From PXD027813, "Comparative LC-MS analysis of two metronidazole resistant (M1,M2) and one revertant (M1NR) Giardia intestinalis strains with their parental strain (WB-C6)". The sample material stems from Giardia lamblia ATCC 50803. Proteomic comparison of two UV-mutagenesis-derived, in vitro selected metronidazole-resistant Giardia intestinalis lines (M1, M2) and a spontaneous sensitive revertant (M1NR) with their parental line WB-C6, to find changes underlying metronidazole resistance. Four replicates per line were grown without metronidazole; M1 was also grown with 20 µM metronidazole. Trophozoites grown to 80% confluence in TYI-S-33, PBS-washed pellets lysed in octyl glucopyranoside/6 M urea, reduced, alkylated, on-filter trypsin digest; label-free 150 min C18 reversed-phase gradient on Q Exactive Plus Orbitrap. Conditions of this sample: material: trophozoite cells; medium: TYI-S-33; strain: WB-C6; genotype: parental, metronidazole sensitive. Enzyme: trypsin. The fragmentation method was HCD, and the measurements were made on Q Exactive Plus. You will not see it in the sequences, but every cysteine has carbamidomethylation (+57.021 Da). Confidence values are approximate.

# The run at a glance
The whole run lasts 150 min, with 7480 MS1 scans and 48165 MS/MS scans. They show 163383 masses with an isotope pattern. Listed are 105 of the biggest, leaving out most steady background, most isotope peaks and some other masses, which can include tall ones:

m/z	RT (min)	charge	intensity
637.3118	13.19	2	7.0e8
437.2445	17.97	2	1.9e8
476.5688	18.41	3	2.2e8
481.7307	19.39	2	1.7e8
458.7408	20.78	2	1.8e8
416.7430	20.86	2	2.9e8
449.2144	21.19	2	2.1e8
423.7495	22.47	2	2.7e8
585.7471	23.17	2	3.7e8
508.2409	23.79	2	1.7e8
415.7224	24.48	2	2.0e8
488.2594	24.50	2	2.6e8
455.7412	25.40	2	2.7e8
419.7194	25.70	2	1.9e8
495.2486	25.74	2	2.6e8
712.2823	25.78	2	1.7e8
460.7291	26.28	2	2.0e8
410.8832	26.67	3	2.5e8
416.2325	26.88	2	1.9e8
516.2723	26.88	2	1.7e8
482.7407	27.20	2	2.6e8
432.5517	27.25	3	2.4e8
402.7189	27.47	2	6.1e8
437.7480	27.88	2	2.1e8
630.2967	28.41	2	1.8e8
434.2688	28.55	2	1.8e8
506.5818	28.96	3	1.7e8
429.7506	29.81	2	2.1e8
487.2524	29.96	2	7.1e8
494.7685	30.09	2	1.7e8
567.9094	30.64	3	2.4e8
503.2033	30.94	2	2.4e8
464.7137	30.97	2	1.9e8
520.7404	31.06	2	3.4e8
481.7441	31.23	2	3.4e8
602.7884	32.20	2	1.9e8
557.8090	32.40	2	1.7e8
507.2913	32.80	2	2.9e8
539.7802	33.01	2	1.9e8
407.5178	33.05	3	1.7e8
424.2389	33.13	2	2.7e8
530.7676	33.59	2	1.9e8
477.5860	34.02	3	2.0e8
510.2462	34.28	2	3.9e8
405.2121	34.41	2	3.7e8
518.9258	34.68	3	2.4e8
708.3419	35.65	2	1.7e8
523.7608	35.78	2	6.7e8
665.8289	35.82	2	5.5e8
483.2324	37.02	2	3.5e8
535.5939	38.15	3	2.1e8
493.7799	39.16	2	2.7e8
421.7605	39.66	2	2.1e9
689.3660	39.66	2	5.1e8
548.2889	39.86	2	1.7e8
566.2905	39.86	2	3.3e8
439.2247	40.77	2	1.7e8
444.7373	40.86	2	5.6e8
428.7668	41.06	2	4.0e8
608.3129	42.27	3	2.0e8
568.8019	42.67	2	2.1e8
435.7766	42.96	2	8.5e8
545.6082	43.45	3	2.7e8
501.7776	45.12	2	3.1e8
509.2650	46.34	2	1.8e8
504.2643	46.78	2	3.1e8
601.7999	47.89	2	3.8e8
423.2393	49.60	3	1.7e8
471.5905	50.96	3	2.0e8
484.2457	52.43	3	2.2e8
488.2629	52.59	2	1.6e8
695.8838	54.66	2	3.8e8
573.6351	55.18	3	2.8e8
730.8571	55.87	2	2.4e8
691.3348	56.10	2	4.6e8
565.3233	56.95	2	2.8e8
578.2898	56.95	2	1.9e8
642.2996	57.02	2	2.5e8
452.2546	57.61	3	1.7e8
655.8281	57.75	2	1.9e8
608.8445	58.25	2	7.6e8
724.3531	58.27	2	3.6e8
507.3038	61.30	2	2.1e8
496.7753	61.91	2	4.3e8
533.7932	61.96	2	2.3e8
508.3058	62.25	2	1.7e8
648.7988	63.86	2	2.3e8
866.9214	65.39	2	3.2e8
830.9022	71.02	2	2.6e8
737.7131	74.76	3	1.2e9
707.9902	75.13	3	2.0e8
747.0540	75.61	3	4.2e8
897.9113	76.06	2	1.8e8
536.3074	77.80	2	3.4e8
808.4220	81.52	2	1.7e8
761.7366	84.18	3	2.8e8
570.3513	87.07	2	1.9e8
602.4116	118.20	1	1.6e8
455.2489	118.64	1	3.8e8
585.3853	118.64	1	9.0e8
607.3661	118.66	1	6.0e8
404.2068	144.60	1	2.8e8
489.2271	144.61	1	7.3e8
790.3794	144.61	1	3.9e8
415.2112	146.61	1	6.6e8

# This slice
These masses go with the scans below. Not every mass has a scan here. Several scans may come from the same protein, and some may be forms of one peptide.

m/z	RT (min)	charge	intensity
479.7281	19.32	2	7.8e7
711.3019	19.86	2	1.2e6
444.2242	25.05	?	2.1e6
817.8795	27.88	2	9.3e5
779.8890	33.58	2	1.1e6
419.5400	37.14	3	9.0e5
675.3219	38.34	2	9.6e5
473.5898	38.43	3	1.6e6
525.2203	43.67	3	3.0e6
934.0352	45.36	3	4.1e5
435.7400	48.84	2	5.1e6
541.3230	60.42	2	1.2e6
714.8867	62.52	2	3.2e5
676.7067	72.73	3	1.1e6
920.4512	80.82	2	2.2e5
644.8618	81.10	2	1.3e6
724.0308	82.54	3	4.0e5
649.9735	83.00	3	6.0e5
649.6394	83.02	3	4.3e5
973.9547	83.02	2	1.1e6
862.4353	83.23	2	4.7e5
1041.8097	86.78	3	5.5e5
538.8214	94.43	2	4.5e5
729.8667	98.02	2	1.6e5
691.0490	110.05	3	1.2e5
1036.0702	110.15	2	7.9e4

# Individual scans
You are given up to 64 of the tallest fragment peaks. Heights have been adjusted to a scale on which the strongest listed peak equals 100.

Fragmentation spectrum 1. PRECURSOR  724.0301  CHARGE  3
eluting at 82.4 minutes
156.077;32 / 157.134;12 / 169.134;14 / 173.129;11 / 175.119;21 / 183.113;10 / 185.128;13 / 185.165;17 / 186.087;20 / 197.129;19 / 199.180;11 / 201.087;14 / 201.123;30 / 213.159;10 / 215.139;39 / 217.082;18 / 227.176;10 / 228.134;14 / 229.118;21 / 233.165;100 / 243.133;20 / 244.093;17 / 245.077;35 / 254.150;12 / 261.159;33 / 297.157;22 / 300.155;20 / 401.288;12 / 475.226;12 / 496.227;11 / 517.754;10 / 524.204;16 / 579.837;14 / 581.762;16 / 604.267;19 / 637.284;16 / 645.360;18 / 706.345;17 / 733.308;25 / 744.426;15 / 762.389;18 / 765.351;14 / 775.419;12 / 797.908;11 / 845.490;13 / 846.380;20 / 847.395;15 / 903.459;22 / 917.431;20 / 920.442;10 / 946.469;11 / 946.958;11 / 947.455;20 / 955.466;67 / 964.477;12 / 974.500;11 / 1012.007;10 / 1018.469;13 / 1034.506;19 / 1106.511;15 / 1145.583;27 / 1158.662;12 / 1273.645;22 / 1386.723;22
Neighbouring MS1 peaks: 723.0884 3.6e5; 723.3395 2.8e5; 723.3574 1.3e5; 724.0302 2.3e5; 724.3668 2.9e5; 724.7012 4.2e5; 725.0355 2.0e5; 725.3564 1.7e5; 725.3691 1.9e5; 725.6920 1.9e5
Sequence: FLAEDAHLQGNETVEDILR
Estimated probability: 0.99
Other possibilities: -
From: Ankyrin repeat protein 3 (GL50803_00113603, A8BKT4)
Annotated peaks: 175.119 -> y1 | 233.165 -> a2 | 261.159 -> b2 | 401.288 -> y3 | 645.360 -> y5 | 744.426 -> y6 | 762.389 -> y13^2+ | 797.908 -> y14^2+ | 946.469 -> y17-H2O^2+ | 946.958 -> y17-NH3^2+ | 947.455 -> y17-NH3^2+ isotope | 955.466 -> y17^2+ | 1012.007 -> y18^2+ | 1145.583 -> y10 | 1273.645 -> y11 | 1386.723 -> y12

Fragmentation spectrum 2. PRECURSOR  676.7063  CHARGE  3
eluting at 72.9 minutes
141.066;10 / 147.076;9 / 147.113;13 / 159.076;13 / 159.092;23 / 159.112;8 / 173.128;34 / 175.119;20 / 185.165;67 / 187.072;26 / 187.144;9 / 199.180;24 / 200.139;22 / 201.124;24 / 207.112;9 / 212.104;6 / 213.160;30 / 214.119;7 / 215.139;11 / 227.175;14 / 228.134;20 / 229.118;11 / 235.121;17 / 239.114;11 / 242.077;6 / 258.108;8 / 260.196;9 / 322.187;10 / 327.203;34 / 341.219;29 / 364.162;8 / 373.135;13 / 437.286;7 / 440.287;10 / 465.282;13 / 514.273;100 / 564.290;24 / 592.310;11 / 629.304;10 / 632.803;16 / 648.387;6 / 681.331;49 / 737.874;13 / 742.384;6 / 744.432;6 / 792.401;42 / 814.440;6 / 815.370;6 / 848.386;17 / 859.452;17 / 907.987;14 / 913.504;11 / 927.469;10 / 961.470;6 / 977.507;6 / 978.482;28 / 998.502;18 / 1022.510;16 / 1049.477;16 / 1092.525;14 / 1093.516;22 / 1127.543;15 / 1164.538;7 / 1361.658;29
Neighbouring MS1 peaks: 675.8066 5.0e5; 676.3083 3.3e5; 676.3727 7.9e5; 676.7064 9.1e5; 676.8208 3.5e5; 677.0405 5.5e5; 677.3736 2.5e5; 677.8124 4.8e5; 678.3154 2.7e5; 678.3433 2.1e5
Sequence: IVNLLLPHEAGQLDPQNR as its M+1 isotope
Estimated probability: 0.99
Other possibilities: -
From: Ankyrin repeat protein 3 (GL50803_00113603, A8BKT4)
Annotated peaks: 175.119 -> y1 | 185.165 -> a2 | 213.160 -> b2 | 258.108 -> int EAG | 327.203 -> b3 | 341.219 -> int NLL | 364.162 -> int PHE | 440.287 -> b4 | 514.273 -> y4 | 629.304 -> y5 | 632.803 -> y11^2+ | 681.331 -> y12^2+ | 737.874 -> y13^2+ | 742.384 -> y6 | 907.987 -> y16^2+ | 927.469 -> y8 | 998.502 -> y9 | 1127.543 -> y10 | 1361.658 -> y12

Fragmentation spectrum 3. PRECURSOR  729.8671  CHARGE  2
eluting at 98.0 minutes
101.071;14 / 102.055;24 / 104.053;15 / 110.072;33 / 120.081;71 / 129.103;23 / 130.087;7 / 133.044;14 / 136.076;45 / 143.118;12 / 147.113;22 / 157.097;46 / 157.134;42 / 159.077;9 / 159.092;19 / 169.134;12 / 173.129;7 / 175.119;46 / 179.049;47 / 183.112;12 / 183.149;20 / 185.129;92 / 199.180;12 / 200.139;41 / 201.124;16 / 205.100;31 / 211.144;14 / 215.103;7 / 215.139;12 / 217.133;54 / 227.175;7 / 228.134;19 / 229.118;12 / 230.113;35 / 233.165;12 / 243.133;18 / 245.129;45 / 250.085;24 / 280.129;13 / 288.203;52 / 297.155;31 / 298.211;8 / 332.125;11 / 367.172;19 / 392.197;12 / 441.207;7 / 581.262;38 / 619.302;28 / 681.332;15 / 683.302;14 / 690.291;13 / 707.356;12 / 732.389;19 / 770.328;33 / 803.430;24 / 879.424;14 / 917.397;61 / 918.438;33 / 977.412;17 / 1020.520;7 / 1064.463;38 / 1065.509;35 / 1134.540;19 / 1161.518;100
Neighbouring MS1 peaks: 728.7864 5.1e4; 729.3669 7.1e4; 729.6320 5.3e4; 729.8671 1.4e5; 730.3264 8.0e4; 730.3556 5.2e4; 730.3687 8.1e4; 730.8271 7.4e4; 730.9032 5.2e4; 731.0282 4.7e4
Sequence: ALLPFFSYETDR
Estimated probability: 0.99
Other possibilities: -
From: Ankyrin repeat protein 3 (GL50803_00113603, A8BKT4)
Annotated peaks: 102.055 -> E immonium | 120.081 -> F immonium | 136.076 -> Y immonium | 157.134 -> a2 | 175.119 -> y1 | 185.129 -> b2 | 298.211 -> b3 | 392.197 -> int PFF | 581.262 -> y9^2+ | 683.302 -> y5 | 770.328 -> y6 | 917.397 -> y7 | 1064.463 -> y8 | 1161.518 -> y9

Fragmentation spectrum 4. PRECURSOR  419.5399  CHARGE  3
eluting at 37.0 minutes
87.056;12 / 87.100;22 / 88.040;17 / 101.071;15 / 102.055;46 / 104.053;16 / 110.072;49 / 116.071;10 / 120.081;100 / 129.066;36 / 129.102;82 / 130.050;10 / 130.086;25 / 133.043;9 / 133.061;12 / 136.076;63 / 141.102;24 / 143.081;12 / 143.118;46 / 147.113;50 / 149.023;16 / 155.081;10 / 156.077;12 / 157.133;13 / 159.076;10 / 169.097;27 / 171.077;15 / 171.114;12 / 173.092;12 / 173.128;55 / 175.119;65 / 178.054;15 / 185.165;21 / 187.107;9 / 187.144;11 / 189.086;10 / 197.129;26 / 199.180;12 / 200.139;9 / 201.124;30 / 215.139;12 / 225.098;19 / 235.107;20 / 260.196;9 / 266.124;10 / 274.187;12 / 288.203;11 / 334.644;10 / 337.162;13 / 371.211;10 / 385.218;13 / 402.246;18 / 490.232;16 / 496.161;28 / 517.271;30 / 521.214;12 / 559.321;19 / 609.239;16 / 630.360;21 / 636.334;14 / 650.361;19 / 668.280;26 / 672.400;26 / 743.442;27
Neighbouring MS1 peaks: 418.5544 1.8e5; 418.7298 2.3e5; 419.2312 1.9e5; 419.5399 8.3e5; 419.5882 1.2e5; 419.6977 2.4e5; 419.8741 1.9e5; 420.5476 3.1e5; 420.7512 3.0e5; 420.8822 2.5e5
Sequence: ECSHLLDQVR
Estimated probability: 0.99
Other possibilities: -
From: Ankyrin repeat protein 1 (GL50803_0092134, A8B866)
Annotated peaks: 88.040 -> D immonium | 101.071 -> Q immonium | 102.055 -> a1 | 110.072 -> H immonium | 133.043 -> C(cam) immonium | 175.119 -> y1 | 274.187 -> y2 | 385.218 -> y3-NH3 | 402.246 -> y3 | 496.161 -> b4-H2O | 517.271 -> y4 | 609.239 -> b5-H2O | 630.360 -> y5 | 743.442 -> y6

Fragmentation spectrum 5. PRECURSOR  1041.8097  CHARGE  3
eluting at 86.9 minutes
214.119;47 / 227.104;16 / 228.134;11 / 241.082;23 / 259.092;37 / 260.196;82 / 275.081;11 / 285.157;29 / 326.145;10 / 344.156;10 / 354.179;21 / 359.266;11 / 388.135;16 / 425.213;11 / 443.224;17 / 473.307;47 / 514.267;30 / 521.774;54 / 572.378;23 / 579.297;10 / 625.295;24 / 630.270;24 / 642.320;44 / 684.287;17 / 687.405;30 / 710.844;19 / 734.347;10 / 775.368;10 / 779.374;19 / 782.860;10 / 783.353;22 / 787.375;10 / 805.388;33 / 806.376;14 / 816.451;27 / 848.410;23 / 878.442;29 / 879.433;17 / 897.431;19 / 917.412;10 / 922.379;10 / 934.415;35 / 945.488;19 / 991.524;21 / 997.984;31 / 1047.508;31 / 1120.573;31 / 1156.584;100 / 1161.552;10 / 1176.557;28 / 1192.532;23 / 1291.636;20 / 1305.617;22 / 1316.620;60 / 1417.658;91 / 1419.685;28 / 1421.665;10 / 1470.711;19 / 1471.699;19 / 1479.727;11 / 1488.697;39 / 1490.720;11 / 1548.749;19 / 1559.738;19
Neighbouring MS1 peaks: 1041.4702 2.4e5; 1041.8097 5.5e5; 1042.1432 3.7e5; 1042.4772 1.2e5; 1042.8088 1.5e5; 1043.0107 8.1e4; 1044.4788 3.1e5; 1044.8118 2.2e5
Sequence: VNASAAQYELEEEEAATCNPEEDVNVLK as its M+1 isotope
Estimated probability: 0.99
Other possibilities: -
From: Ankyrin repeat protein 3 (GL50803_00113603, A8BKT4)
Annotated peaks: 214.119 -> b2 | 227.104 -> int PE | 241.082 -> int EE-H2O | 259.092 -> int EE | 260.196 -> y2 | 275.081 -> int CN | 285.157 -> b3 | 344.156 -> int NASA | 354.179 -> b4-H2O | 359.266 -> y3 | 388.135 -> int EEE | 425.213 -> b5-H2O | 443.224 -> b5 | 473.307 -> y4 | 514.267 -> b6 | 521.774 -> y9^2+ | 572.378 -> y5 | 625.295 -> b7-NH3 | 642.320 -> b7 | 684.287 -> int PEEDVN | 687.405 -> y6 | 787.375 -> b8-H2O | 805.388 -> b8 | 816.451 -> y7 | 917.412 -> b9-NH3 | 934.415 -> b9 | 945.488 -> y8 | 1047.508 -> b10 | 1156.584 -> y10 | 1176.557 -> b11 | 1316.620 -> y11 | 1417.658 -> y12 | 1488.697 -> y13 | 1559.738 -> y14

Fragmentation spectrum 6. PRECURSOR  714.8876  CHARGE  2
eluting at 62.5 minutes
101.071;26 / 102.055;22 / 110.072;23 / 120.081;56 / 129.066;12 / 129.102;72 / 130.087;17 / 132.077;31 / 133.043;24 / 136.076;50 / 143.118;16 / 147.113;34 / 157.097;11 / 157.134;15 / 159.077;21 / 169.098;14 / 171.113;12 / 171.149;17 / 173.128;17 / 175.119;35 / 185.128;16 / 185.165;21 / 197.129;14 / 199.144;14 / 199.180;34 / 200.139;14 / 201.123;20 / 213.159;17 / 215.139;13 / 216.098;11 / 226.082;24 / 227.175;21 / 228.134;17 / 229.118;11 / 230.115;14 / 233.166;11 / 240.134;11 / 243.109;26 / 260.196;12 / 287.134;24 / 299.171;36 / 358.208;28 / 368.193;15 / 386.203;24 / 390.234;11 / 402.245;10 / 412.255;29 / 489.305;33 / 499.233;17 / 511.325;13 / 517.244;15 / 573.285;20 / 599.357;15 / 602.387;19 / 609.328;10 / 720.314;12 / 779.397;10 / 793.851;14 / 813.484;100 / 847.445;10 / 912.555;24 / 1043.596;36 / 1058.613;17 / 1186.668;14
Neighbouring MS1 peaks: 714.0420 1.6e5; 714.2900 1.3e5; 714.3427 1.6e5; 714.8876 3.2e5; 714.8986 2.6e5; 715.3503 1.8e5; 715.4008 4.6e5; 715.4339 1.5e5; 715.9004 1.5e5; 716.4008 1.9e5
Sequence: NQQDEVLITQLK
Estimated probability: 0.90
Other possibilities: -
From: Ankyrin repeat protein 3 (GL50803_00113603, A8BKT4)
Annotated peaks: 101.071 -> Q immonium | 102.055 -> E immonium | 129.102 -> y1-H2O | 130.087 -> y1-NH3 | 147.113 -> y1 | 226.082 -> b2-NH3 | 243.109 -> b2 | 260.196 -> y2 | 489.305 -> y4 | 602.387 -> y5 | 1058.613 -> y9 | 1186.668 -> y10

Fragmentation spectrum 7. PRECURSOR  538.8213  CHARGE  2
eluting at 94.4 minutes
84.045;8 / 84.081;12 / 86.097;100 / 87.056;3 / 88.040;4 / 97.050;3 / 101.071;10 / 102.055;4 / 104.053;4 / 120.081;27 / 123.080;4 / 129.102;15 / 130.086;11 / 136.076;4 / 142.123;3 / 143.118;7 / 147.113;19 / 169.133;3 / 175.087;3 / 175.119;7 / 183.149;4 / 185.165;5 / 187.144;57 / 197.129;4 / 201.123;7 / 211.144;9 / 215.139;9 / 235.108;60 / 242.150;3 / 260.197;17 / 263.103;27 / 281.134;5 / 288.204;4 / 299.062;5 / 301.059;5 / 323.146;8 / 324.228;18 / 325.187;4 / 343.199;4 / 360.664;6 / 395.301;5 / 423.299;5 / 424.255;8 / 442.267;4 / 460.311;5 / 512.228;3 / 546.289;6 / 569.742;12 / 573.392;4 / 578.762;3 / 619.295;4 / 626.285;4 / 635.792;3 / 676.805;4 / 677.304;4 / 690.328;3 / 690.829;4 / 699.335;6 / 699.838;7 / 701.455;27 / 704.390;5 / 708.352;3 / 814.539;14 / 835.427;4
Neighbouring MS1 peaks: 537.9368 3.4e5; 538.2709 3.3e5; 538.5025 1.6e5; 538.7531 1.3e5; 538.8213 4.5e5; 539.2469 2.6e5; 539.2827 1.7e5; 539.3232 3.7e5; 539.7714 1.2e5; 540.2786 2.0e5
Sequence: DFLGAITVLK
Estimated probability: 0.99
Other possibilities: -
From: Intraflagellar transport protein 56 (GL50803_0016375, A8BS40)
Annotated peaks: 84.081 -> K-NH3 immonium | 86.097 -> L/I immonium | 88.040 -> a1 | 120.081 -> F immonium | 129.102 -> y1-H2O | 130.086 -> y1-NH3 | 147.113 -> y1 | 187.144 -> int IT-CO | 197.129 -> int IT-H2O | 201.123 -> int TV | 215.139 -> int IT | 235.108 -> a2 | 242.150 -> int LGA | 260.197 -> y2 | 263.103 -> b2 | 343.199 -> int GAIT | 460.311 -> y4 | 573.392 -> y5 | 701.455 -> y7 | 814.539 -> y8

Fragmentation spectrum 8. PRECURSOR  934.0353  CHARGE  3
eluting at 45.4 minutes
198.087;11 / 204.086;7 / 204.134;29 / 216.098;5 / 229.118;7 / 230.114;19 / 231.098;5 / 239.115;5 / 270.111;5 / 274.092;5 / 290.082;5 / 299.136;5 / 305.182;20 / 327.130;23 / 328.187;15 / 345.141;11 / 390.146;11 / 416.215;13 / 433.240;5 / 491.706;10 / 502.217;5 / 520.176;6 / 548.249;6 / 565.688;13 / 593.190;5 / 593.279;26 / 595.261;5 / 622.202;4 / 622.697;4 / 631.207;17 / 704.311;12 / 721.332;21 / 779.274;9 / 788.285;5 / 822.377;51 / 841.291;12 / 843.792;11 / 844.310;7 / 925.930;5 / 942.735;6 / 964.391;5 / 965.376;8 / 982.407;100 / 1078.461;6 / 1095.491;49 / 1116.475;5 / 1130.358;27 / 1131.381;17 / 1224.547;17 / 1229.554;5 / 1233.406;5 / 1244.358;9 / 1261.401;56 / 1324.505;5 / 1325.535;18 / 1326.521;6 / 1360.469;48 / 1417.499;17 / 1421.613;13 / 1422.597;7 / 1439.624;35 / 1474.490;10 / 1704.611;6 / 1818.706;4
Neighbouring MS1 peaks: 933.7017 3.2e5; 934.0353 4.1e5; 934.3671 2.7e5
Sequence: DNCEANHCEMVGGTEICTQCQTGK as its M+1 isotope
Estimated probability: 0.99
Other possibilities: -
From: VSP (GL50803_00136003, A8B3V9)
Annotated peaks: 198.087 -> int GGT-H2O | 204.134 -> y2 | 216.098 -> int GGT | 230.114 -> int TQ | 231.098 -> int TE | 290.082 -> int CE | 305.182 -> y3 | 345.141 -> int GGTE | 390.146 -> int CTQ | 416.215 -> y4-NH3 | 433.240 -> y4 | 491.706 -> y8^2+ | 548.249 -> y9^2+ | 565.688 -> b9^2+ | 593.279 -> y5 | 622.202 -> b10-H2O^2+ | 622.697 -> b10-NH3^2+ | 631.207 -> b10^2+ | 704.311 -> y6-NH3 | 721.332 -> y6 | 779.274 -> b14-H2O^2+ | 788.285 -> b14^2+ | 822.377 -> y7 | 841.291 -> b7 | 843.792 -> b15-H2O^2+ | 964.391 -> y8-H2O | 965.376 -> y8-NH3 | 982.407 -> y8 | 1078.461 -> y9-NH3 | 1095.491 -> y9 | 1130.358 -> b9 | 1224.547 -> y10 | 1233.406 -> a10 | 1261.401 -> b10 | 1360.469 -> b11 | 1417.499 -> b12 | 1421.613 -> y13-H2O | 1422.597 -> y13-NH3 | 1439.624 -> y13 | 1704.611 -> b15

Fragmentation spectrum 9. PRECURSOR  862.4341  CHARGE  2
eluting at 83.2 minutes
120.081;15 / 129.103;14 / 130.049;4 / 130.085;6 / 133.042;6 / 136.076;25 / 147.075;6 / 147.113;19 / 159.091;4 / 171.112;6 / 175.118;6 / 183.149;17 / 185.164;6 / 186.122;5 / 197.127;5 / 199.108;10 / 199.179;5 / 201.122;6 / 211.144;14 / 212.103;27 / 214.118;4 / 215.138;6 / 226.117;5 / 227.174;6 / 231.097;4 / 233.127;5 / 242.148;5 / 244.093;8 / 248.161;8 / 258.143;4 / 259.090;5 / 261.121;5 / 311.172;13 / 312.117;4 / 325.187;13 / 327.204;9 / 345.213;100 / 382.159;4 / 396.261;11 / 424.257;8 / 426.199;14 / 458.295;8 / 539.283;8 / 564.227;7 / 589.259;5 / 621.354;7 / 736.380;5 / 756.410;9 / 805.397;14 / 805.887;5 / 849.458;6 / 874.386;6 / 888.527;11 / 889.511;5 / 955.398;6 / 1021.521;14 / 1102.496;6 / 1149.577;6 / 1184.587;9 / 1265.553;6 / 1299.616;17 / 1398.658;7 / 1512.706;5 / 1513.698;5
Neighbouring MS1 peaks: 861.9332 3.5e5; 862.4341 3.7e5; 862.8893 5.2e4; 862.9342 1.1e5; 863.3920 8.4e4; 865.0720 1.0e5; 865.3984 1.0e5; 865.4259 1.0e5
Sequence: LPNVDYGDLDYIPTK as its M+1 isotope
Estimated probability: 0.99
Other possibilities: -
From: Ankyrin repeat protein 1 (GL50803_0092134, A8B866)
Annotated peaks: 129.103 -> y1-H2O | 130.085 -> y1-NH3 | 136.076 -> Y immonium | 147.113 -> y1 | 171.112 -> int PT-CO | 183.149 -> a2 | 186.122 -> int NV-CO | 199.108 -> int PT | 211.144 -> b2 | 212.103 -> int PN | 214.118 -> int NV | 248.161 -> y2 | 311.172 -> int PNV | 325.187 -> b3 | 327.204 -> y3-H2O | 345.213 -> y3 | 396.261 -> a4 | 424.257 -> b4 | 426.199 -> int PNVD | 458.295 -> y4 | 539.283 -> b5 | 589.259 -> int PNVDY | 621.354 -> y5 | 736.380 -> y6 | 805.397 -> y14^2+ | 849.458 -> y7 | 874.386 -> b8 | 1021.521 -> y9 | 1102.496 -> b10 | 1184.587 -> y10 | 1265.553 -> b11 | 1299.616 -> y11 | 1398.658 -> y12 | 1512.706 -> y13 | 1513.698 -> y13 isotope

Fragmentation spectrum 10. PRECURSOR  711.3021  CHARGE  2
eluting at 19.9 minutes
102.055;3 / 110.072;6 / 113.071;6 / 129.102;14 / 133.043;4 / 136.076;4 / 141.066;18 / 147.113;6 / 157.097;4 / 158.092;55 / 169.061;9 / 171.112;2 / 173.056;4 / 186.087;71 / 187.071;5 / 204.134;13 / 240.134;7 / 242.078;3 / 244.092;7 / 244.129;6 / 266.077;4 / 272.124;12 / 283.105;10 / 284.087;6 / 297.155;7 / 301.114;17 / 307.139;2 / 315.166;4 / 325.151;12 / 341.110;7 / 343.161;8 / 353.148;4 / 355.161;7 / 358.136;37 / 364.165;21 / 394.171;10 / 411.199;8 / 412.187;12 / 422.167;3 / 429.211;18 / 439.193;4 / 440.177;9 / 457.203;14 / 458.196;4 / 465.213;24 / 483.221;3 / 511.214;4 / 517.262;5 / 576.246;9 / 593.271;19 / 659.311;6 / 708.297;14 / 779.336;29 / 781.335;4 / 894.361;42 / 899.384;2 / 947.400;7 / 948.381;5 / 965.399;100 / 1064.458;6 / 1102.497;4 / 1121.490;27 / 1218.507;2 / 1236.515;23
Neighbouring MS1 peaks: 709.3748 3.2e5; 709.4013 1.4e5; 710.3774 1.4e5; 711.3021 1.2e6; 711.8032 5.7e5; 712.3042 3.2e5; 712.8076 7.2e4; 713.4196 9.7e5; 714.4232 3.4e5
Sequence: NADGVADADQTCGK
Estimated probability: 0.99
Other possibilities: -
From: VSP (GL50803_00136003, A8B3V9)
Annotated peaks: 129.102 -> y1-H2O | 133.043 -> C(cam) immonium | 147.113 -> y1 | 157.097 -> int GV | 158.092 -> a2 | 169.061 -> b2-NH3 | 171.112 -> int VA | 173.056 -> int DG | 186.087 -> b2 | 187.071 -> int AD | 204.134 -> y2 | 244.092 -> int DQ | 272.124 -> int DGV | 283.105 -> b3-H2O | 284.087 -> b3-NH3 | 301.114 -> b3 | 341.110 -> b4-NH3 | 343.161 -> int ADGV | 358.136 -> b4 | 364.165 -> y3 | 429.211 -> a5 | 439.193 -> b5-H2O | 440.177 -> b5-NH3 | 457.203 -> b5 | 465.213 -> y4 | 511.214 -> b6-NH3 | 576.246 -> y5-NH3 | 593.271 -> y5 | 708.297 -> y6 | 779.336 -> y7 | 894.361 -> y8 | 948.381 -> y9-NH3 | 965.399 -> y9 | 1064.458 -> y10 | 1121.490 -> y11 | 1218.507 -> y12-H2O | 1236.515 -> y12

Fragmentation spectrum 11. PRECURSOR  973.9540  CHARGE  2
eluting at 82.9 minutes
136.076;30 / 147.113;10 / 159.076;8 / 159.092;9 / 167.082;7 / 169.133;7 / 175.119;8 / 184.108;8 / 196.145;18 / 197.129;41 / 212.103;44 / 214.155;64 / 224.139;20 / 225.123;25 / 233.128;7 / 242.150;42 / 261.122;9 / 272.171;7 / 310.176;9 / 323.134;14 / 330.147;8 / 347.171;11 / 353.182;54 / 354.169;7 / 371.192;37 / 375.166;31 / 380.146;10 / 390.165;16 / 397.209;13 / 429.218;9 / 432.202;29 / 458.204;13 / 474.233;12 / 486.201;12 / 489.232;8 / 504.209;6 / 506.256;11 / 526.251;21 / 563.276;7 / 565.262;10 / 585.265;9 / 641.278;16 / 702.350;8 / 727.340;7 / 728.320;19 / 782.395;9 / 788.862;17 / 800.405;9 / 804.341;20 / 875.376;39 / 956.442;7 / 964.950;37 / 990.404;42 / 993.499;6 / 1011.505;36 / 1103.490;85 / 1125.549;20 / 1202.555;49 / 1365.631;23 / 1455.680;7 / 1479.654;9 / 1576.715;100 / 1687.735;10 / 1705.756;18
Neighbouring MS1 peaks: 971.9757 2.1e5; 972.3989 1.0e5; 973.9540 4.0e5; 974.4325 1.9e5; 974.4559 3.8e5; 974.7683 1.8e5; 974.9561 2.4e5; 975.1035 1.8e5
Sequence: QIEPNYVLDAYDESYK
Estimated probability: 0.99
Other possibilities: -
From: Uncharacterized protein (GL50803_002012, A0A644EZE4)
Annotated peaks: 136.076 -> Y immonium | 147.113 -> y1 | 184.108 -> int PN-CO | 212.103 -> int PN | 214.155 -> a2 | 224.139 -> b2-H2O | 225.123 -> b2-NH3 | 242.150 -> b2 | 310.176 -> y2 | 353.182 -> b3-H2O | 354.169 -> b3-NH3 | 371.192 -> b3 | 375.166 -> int PNY | 380.146 -> int ESY | 397.209 -> y3 | 474.233 -> int PNYV | 504.209 -> int EPNY | 526.251 -> y4 | 565.262 -> b5-NH3 | 641.278 -> y5 | 702.350 -> int PNYVLD | 727.340 -> b6-H2O | 728.320 -> b6-NH3 | 788.862 -> y13^2+ | 804.341 -> y6 | 875.376 -> y7 | 964.950 -> precursor-H2O^2+ | 990.404 -> y8 | 1103.490 -> y9 | 1125.549 -> b10-H2O | 1202.555 -> y10 | 1365.631 -> y11 | 1479.654 -> y12 | 1576.715 -> y13 | 1687.735 -> y14-H2O | 1705.756 -> y14

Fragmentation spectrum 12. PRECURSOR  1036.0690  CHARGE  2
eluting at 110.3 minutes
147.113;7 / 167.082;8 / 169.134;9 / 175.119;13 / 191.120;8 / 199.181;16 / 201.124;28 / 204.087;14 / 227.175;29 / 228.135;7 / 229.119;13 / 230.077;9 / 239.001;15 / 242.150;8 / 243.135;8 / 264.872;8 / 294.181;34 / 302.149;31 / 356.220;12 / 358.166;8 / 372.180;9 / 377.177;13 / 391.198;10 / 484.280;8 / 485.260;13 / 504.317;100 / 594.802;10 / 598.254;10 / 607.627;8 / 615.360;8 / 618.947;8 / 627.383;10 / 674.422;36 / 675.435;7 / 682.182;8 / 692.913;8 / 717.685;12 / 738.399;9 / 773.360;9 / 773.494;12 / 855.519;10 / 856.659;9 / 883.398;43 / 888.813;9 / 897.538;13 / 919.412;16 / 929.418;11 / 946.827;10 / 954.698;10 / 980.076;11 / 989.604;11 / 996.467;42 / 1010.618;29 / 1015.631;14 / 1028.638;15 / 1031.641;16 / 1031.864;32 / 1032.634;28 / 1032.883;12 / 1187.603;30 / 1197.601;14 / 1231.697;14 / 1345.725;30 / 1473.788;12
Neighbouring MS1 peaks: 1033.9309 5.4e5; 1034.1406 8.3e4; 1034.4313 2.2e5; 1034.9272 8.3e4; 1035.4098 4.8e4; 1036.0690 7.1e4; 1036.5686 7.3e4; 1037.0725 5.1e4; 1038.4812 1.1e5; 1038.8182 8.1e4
Sequence: ILEELQNDETIVGLPIFK
Estimated probability: 0.99
Other possibilities: -
From: Intraflagellar transport protein 56 (GL50803_0016375, A8BS40)
Annotated peaks: 147.113 -> y1 | 199.181 -> a2 | 227.175 -> b2 | 294.181 -> y2 | 356.220 -> b3 | 485.260 -> b4 | 504.317 -> y4 | 674.422 -> y6 | 773.494 -> y7 | 1231.697 -> y11 | 1345.725 -> y12 | 1473.788 -> y13

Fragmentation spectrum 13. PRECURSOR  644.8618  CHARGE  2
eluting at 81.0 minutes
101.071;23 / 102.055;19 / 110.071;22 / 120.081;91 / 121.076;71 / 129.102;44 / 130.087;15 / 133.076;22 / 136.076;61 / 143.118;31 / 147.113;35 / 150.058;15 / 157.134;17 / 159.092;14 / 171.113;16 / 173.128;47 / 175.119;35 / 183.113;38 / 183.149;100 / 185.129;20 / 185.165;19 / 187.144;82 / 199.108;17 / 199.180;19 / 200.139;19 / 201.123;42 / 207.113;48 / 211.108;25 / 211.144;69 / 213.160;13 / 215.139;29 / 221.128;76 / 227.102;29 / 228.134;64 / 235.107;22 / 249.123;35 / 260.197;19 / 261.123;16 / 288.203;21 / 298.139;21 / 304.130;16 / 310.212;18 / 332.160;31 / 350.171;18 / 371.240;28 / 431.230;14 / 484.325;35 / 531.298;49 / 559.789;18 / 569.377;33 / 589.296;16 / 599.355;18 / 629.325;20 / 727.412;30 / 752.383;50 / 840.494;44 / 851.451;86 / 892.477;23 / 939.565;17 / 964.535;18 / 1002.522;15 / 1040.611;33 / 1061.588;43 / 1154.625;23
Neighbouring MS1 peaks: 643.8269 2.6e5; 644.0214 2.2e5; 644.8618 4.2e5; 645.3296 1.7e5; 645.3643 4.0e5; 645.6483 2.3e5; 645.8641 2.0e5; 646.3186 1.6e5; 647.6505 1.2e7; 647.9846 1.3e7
Sequence: LNPIVFEELSK
Estimated probability: 0.98
Other possibilities: -
From: Importin N-terminal domain-containing protein (GL50803_0061554, A0A644EY25)
Annotated peaks: 102.055 -> E immonium | 120.081 -> F immonium | 129.102 -> y1-H2O | 130.087 -> y1-NH3 | 147.113 -> y1 | 200.139 -> a2 | 211.108 -> b2-NH3 | 228.134 -> b2 | 310.212 -> int PIV | 531.298 -> y9^2+ | 752.383 -> y6 | 851.451 -> y7 | 964.535 -> y8 | 1061.588 -> y9

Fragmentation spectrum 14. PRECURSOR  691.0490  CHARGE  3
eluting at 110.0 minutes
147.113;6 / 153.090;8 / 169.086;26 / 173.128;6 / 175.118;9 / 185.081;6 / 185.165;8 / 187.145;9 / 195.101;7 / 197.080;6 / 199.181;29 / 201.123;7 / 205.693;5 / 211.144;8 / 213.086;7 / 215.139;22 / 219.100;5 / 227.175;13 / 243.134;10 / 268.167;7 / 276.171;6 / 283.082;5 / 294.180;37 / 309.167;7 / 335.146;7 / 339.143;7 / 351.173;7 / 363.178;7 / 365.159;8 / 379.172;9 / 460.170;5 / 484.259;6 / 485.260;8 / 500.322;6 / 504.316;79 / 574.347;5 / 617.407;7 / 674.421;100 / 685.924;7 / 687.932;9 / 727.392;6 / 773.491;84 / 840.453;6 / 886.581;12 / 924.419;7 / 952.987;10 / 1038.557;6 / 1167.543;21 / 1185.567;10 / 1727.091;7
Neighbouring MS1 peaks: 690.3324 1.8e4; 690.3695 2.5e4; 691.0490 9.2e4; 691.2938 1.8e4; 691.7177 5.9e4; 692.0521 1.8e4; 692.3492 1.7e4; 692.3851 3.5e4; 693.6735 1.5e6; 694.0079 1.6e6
Same neutral mass as scan 12, at another charge and at about the same time. Recurring here: that scan's b2, b4, y1, y2, y4, y6 and y7.
Sequence: ILEELQNDETIVGLPIFK
Estimated probability: 0.99
Other possibilities: -
From: Intraflagellar transport protein 56 (GL50803_0016375, A8BS40)
Annotated peaks: 147.113 -> y1 | 187.145 -> int TI-CO | 199.181 -> a2 | 211.144 -> int LP | 215.139 -> int TI | 227.175 -> b2 | 243.134 -> int LE | 268.167 -> int GLP | 276.171 -> y2-H2O | 294.180 -> y2 | 460.170 -> int NDET | 485.260 -> b4 | 504.316 -> y4 | 617.407 -> y5 | 674.421 -> y6 | 773.491 -> y7 | 840.453 -> b7 | 886.581 -> y8 | 1167.543 -> b10-H2O | 1185.567 -> b10

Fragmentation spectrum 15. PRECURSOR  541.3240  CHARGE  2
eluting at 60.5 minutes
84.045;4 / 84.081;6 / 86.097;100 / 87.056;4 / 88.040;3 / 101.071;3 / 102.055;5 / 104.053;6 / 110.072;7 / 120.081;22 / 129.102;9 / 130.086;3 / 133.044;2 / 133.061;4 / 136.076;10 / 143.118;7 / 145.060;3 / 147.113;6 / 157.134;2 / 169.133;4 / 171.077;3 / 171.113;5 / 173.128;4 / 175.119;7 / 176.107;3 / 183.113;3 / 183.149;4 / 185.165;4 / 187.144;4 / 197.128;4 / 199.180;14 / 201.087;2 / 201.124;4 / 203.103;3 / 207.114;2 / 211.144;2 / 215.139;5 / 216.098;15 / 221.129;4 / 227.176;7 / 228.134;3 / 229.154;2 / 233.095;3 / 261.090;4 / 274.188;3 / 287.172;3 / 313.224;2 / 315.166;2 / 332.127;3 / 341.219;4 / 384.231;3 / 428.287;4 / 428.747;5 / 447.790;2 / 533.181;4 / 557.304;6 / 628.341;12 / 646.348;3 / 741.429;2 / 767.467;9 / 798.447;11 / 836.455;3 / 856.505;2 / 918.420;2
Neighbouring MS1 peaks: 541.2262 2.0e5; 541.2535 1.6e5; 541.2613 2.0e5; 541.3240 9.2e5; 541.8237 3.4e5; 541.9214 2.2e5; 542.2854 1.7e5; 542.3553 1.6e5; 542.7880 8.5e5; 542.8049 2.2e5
Sequence: IGIGIAGPEVR
Estimated probability: 0.99
Other possibilities: -
From: Importin N-terminal domain-containing protein (GL50803_0061554, A0A644EY25)
Annotated peaks: 84.045 -> E-H2O immonium | 86.097 -> L/I immonium | 102.055 -> E immonium | 143.118 -> a2 | 171.113 -> b2 | 175.119 -> y1 | 228.134 -> int GIG | 274.188 -> y2 | 313.224 -> a4 | 341.219 -> b4 | 557.304 -> y5 | 628.341 -> y6 | 741.429 -> y7 | 798.447 -> y8

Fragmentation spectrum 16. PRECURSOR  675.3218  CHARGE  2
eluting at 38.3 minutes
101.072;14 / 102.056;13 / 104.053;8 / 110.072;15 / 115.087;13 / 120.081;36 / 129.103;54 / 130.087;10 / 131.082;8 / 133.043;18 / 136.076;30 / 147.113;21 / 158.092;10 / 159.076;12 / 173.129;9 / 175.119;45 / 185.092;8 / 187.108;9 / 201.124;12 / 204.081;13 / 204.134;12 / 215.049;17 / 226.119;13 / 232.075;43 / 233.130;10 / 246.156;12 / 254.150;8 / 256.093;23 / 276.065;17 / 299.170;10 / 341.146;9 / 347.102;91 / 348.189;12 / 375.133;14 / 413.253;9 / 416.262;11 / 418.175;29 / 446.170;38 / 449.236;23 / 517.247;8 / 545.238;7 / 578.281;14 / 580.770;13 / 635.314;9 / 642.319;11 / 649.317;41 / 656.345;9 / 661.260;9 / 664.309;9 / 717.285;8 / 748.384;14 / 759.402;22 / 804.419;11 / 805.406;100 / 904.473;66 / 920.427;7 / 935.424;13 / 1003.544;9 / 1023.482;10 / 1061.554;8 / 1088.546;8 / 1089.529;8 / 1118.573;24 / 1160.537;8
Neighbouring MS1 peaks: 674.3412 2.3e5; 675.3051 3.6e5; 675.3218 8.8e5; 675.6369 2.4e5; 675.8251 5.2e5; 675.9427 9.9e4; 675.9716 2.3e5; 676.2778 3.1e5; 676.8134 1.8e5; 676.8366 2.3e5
Sequence: ACDVVGVAETGSGK
Estimated probability: 0.99
Other possibilities: -
From: ATP-dependent RNA helicase (GL50803_009119, A8B7Q7)
Annotated peaks: 102.056 -> E immonium | 129.103 -> y1-H2O | 130.087 -> y1-NH3 | 131.082 -> int TG-CO | 133.043 -> C(cam) immonium | 147.113 -> y1 | 159.076 -> int TG | 187.108 -> y2-NH3 | 204.081 -> a2 | 204.134 -> y2 | 232.075 -> b2 | 276.065 -> int CD | 347.102 -> b3 | 348.189 -> y4 | 375.133 -> int CDV | 418.175 -> a4 | 446.170 -> b4 | 449.236 -> y5 | 517.247 -> a5 | 545.238 -> b5 | 578.281 -> y6 | 649.317 -> y7 | 748.384 -> y8 | 805.406 -> y9 | 904.473 -> y10 | 1003.544 -> y11 | 1118.573 -> y12

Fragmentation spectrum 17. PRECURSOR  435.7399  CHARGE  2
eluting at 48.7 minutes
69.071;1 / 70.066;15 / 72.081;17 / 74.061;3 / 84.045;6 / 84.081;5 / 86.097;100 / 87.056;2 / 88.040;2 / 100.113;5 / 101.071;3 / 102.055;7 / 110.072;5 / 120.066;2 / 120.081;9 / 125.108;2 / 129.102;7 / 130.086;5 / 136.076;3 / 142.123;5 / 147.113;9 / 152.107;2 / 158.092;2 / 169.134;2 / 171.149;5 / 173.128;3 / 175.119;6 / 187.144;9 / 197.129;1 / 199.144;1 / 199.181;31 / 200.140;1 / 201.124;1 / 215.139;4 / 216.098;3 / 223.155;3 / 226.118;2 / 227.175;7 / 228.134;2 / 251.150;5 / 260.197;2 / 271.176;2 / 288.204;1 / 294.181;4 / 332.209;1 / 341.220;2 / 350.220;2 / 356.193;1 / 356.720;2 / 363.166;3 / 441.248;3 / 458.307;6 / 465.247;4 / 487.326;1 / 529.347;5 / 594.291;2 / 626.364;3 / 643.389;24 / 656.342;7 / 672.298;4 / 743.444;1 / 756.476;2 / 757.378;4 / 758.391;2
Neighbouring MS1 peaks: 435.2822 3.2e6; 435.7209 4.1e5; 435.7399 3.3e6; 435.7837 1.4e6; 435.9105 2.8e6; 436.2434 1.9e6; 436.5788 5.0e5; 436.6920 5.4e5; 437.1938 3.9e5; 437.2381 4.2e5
Sequence: LTSQFFK
Estimated probability: 0.95
Other possibilities: -
From: Uncharacterized protein (GL50803_002012, A0A644EZE4)
Annotated peaks: 74.061 -> T immonium | 84.045 -> Q-NH3 immonium | 84.081 -> K-NH3 immonium | 86.097 -> L/I immonium | 101.071 -> Q immonium | 120.081 -> F immonium | 129.102 -> y1-H2O | 130.086 -> y1-NH3 | 147.113 -> y1 | 187.144 -> a2 | 197.129 -> b2-H2O | 215.139 -> b2 | 294.181 -> y2 | 363.166 -> int SQF | 441.248 -> y3 | 656.342 -> y5 | 757.378 -> y6
Looks chimeric with: LINAGIIR/2 at m/z 435.28, with 175.119 -> y1 | 227.175 -> b2 | 288.204 -> y2 | 341.220 -> b3 | 458.307 -> y4 | 529.347 -> y5 | 643.389 -> y6 | 756.476 -> y7

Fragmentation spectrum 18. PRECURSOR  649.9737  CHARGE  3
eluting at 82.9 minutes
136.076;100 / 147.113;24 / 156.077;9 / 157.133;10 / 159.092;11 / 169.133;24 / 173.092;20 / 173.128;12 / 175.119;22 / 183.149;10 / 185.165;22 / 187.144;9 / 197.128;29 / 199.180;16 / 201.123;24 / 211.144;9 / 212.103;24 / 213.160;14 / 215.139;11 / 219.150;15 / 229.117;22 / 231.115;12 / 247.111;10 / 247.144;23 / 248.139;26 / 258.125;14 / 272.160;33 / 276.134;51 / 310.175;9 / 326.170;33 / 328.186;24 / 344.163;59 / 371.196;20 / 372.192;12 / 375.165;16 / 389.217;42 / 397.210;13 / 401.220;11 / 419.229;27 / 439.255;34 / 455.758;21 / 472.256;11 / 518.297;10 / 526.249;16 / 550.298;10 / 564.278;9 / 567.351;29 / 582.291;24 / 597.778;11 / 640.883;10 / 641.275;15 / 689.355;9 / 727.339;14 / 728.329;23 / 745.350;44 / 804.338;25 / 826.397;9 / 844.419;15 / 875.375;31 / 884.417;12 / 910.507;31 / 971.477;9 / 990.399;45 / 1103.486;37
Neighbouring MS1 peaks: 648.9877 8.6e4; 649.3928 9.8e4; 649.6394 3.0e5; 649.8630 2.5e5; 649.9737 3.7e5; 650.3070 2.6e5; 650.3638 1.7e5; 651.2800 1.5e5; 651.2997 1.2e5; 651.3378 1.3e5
Sequence: QIEPNYVLDAYDESYK as its M+1 isotope
Estimated probability: 0.99
Other possibilities: -
From: Uncharacterized protein (GL50803_002012, A0A644EZE4)
Annotated peaks: 136.076 -> Y immonium | 147.113 -> y1 | 310.175 -> y2 | 328.186 -> int VLD | 371.196 -> b3 | 375.165 -> int PNY | 397.210 -> y3 | 526.249 -> y4 | 564.278 -> b5-H2O | 582.291 -> b5 | 641.275 -> y5 | 727.339 -> b6-H2O | 728.329 -> b6-NH3 | 745.350 -> b6 | 804.338 -> y6 | 826.397 -> b7-H2O | 844.419 -> b7 | 875.375 -> y7 | 990.399 -> y8 | 1103.486 -> y9

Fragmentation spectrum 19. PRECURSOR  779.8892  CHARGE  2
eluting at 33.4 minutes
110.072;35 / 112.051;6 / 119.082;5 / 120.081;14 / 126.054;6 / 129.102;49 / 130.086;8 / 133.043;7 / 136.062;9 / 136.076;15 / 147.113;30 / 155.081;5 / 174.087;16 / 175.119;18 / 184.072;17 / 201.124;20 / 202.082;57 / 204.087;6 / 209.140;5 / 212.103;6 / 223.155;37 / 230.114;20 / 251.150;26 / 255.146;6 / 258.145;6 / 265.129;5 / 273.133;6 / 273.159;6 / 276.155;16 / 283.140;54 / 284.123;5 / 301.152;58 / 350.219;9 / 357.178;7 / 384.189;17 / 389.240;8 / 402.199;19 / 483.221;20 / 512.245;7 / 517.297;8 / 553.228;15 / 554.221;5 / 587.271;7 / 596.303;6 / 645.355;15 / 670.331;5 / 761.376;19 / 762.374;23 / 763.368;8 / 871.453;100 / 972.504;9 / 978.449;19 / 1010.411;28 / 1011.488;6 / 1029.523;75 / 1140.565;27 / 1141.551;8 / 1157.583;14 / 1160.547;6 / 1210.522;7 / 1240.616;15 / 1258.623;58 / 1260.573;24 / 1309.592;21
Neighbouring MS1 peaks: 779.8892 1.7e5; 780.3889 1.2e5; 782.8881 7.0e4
Sequence: NSVTQGTPEQQIEK
Estimated probability: 0.99
Other possibilities: -
From: Importin N-terminal domain-containing protein (GL50803_0061554, A0A644EY25)
Annotated peaks: 129.102 -> y1-H2O | 130.086 -> y1-NH3 | 147.113 -> y1 | 174.087 -> a2 | 184.072 -> b2-H2O | 201.124 -> int VT | 202.082 -> b2 | 212.103 -> int TQ-H2O | 230.114 -> int TQ | 258.145 -> y2-H2O | 273.159 -> a3 | 276.155 -> y2 | 283.140 -> b3-H2O | 284.123 -> b3-NH3 | 301.152 -> b3 | 384.189 -> b4-H2O | 389.240 -> y3 | 402.199 -> b4 | 483.221 -> int PEQQ | 512.245 -> b5-H2O | 517.297 -> y4 | 596.303 -> int PEQQI | 645.355 -> y5 | 871.453 -> y7 | 972.504 -> y8 | 1029.523 -> y9 | 1157.583 -> y10 | 1240.616 -> y11-H2O | 1258.623 -> y11

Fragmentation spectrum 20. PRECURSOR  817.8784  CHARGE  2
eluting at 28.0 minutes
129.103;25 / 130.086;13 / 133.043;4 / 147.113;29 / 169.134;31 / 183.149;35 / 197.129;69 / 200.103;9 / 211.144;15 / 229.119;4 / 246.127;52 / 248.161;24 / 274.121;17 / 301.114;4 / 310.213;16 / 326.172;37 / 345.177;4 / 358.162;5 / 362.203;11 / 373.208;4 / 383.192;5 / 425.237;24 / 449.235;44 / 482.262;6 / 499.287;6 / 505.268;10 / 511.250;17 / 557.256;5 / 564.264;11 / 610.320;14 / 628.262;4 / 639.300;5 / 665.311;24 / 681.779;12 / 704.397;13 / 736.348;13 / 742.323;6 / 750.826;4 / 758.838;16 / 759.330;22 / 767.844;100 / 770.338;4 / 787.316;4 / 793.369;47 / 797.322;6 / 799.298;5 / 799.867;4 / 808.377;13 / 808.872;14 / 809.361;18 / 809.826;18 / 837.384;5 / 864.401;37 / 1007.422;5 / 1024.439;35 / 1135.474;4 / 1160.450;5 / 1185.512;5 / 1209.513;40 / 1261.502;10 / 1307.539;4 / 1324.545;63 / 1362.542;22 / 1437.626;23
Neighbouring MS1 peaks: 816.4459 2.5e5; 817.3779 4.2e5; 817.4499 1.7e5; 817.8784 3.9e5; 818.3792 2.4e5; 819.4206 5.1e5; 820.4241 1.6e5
Sequence: VPIDGQCAGATDSNTK as its M+1 isotope
Estimated probability: 0.99
Other possibilities: -
From: VSP (GL50803_00136003, A8B3V9)
Annotated peaks: 129.103 -> y1-H2O | 130.086 -> y1-NH3 | 133.043 -> C(cam) immonium | 147.113 -> y1 | 169.134 -> a2 | 183.149 -> int PI-CO | 197.129 -> b2 | 200.103 -> int AGA | 211.144 -> int PI | 229.119 -> int ID | 248.161 -> y2 | 301.114 -> int DGQ | 310.213 -> b3 | 326.172 -> int PID | 345.177 -> y3-NH3 | 362.203 -> y3 | 383.192 -> int PIDG | 425.237 -> b4 | 449.235 -> y4 | 482.262 -> b5 | 511.250 -> int PIDGQ | 564.264 -> y5 | 610.320 -> b6 | 665.311 -> y6 | 736.348 -> y7 | 758.838 -> y15-H2O^2+ | 759.330 -> y15-NH3^2+ | 767.844 -> y15^2+ | 793.369 -> y8 | 808.377 -> precursor-H2O^2+ | 808.872 -> precursor-NH3^2+ | 864.401 -> y9 | 1024.439 -> y10 | 1135.474 -> y11-NH3 | 1185.512 -> b12 | 1209.513 -> y12 | 1324.545 -> y13 | 1437.626 -> y14

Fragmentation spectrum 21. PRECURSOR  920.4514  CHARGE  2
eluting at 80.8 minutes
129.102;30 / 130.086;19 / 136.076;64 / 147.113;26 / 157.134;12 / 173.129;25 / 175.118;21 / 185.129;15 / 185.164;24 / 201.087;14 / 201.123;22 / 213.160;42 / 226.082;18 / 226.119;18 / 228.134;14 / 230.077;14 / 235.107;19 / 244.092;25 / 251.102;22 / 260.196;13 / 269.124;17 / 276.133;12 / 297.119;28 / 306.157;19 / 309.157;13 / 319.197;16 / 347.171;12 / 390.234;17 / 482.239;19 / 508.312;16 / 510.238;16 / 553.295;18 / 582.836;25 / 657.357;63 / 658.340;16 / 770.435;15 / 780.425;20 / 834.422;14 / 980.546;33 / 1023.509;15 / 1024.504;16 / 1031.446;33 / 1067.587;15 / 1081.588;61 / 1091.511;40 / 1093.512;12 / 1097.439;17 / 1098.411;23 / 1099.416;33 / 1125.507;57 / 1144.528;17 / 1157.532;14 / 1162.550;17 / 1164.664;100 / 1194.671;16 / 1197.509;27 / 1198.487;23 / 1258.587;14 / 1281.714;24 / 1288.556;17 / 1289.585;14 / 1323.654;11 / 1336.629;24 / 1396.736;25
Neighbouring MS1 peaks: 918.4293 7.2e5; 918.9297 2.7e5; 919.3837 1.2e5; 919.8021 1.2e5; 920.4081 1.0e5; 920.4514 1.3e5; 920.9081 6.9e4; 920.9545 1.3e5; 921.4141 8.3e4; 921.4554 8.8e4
Sequence: ENAEDSLTSLNLYAATK
Estimated probability: 0.99
Other possibilities: -
From: Intraflagellar transport protein 56 (GL50803_0016375, A8BS40)
Annotated peaks: 129.102 -> y1-H2O | 130.086 -> y1-NH3 | 136.076 -> Y immonium | 147.113 -> y1 | 226.082 -> b2-H2O | 244.092 -> b2 | 297.119 -> b3-H2O | 319.197 -> y3 | 390.234 -> y4 | 553.295 -> y5 | 780.425 -> y7 | 980.546 -> y9 | 1081.588 -> y10 | 1194.671 -> y11 | 1281.714 -> y12 | 1396.736 -> y13

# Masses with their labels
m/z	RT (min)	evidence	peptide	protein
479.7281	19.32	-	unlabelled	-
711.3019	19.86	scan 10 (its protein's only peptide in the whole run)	NADGVADADQTCGK	VSP (A8B3V9) (rests on one peptide)
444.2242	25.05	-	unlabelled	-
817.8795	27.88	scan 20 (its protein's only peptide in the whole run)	VPIDGQCAGATDSNTK as its M+1 isotope	VSP (A8B3V9) (rests on one peptide)
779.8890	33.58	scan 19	NSVTQGTPEQQIEK	Importin N-terminal domain-containing protein (A0A644EY25)
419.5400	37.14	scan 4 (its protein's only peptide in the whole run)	ECSHLLDQVR	Ankyrin repeat protein 1 (A8B866) (rests on one peptide)
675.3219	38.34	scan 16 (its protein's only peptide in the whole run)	ACDVVGVAETGSGK	ATP-dependent RNA helicase (A8B7Q7) (rests on one peptide)
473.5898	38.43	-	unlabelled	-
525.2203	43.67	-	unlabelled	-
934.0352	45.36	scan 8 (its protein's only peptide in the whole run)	DNCEANHCEMVGGTEICTQCQTGK as its M+1 isotope	VSP (A8B3V9) (rests on one peptide)
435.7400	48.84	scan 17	LTSQFFK	Uncharacterized protein (A0A644EZE4)
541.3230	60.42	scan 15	IGIGIAGPEVR	Importin N-terminal domain-containing protein (A0A644EY25)
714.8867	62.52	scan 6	NQQDEVLITQLK	Ankyrin repeat protein 3 (A8BKT4)
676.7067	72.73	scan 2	IVNLLLPHEAGQLDPQNR as its M+1 isotope	Ankyrin repeat protein 3 (A8BKT4)
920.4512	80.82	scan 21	ENAEDSLTSLNLYAATK	GL50803_0016375
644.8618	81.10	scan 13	LNPIVFEELSK	Importin N-terminal domain-containing protein (A0A644EY25)
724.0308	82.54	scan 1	FLAEDAHLQGNETVEDILR	Ankyrin repeat protein 3 (A8BKT4)
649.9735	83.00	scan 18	QIEPNYVLDAYDESYK as its M+1 isotope	Uncharacterized protein (A0A644EZE4)
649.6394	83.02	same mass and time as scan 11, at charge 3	QIEPNYVLDAYDESYK	Uncharacterized protein (A0A644EZE4)
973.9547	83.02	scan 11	QIEPNYVLDAYDESYK	Uncharacterized protein (A0A644EZE4)
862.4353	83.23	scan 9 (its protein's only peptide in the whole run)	LPNVDYGDLDYIPTK as its M+1 isotope	Ankyrin repeat protein 1 (A8B866) (rests on one peptide)
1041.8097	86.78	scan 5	VNASAAQYELEEEEAATCNPEEDVNVLK as its M+1 isotope	Ankyrin repeat protein 3 (A8BKT4)
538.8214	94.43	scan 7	DFLGAITVLK	GL50803_0016375
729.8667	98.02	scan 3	ALLPFFSYETDR	Ankyrin repeat protein 3 (A8BKT4)
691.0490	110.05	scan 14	ILEELQNDETIVGLPIFK	GL50803_0016375
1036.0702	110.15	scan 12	ILEELQNDETIVGLPIFK	GL50803_0016375

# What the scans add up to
- Scans 1, 2, 3, 5 and 6: 5 peptides of Ankyrin repeat protein 3 (GL50803_00113603, A8BKT4). These scans cover residues 50-67, 115-126, 295-322, 417-435 and 580-591 of its 924 residues.
- Scans 4 and 9: 2 peptides of Ankyrin repeat protein 1 (GL50803_0092134, A8B866). These scans cover residues 336-350 and 811-820 of its 1171 residues.
- Scans 7, 12, 14 and 21: 3 peptides of Intraflagellar transport protein 56 (GL50803_0016375, A8BS40). These scans cover residues 36-45, 216-232 and 244-261 of its 529 residues.
- Scans 8, 10 and 20: 3 peptides of VSP (GL50803_00136003, A8B3V9). These scans cover residues 25-64 and 67-80 of its 551 residues.
- Scans 11, 17 and 18: 2 peptides of Uncharacterized protein (GL50803_002012, A0A644EZE4). These scans cover residues 90-112 of its 129 residues.
- Scans 13, 15 and 19: 3 peptides of Importin N-terminal domain-containing protein (GL50803_0061554, A0A644EY25). These scans cover residues 249-259, 471-481 and 768-781 of its 1094 residues.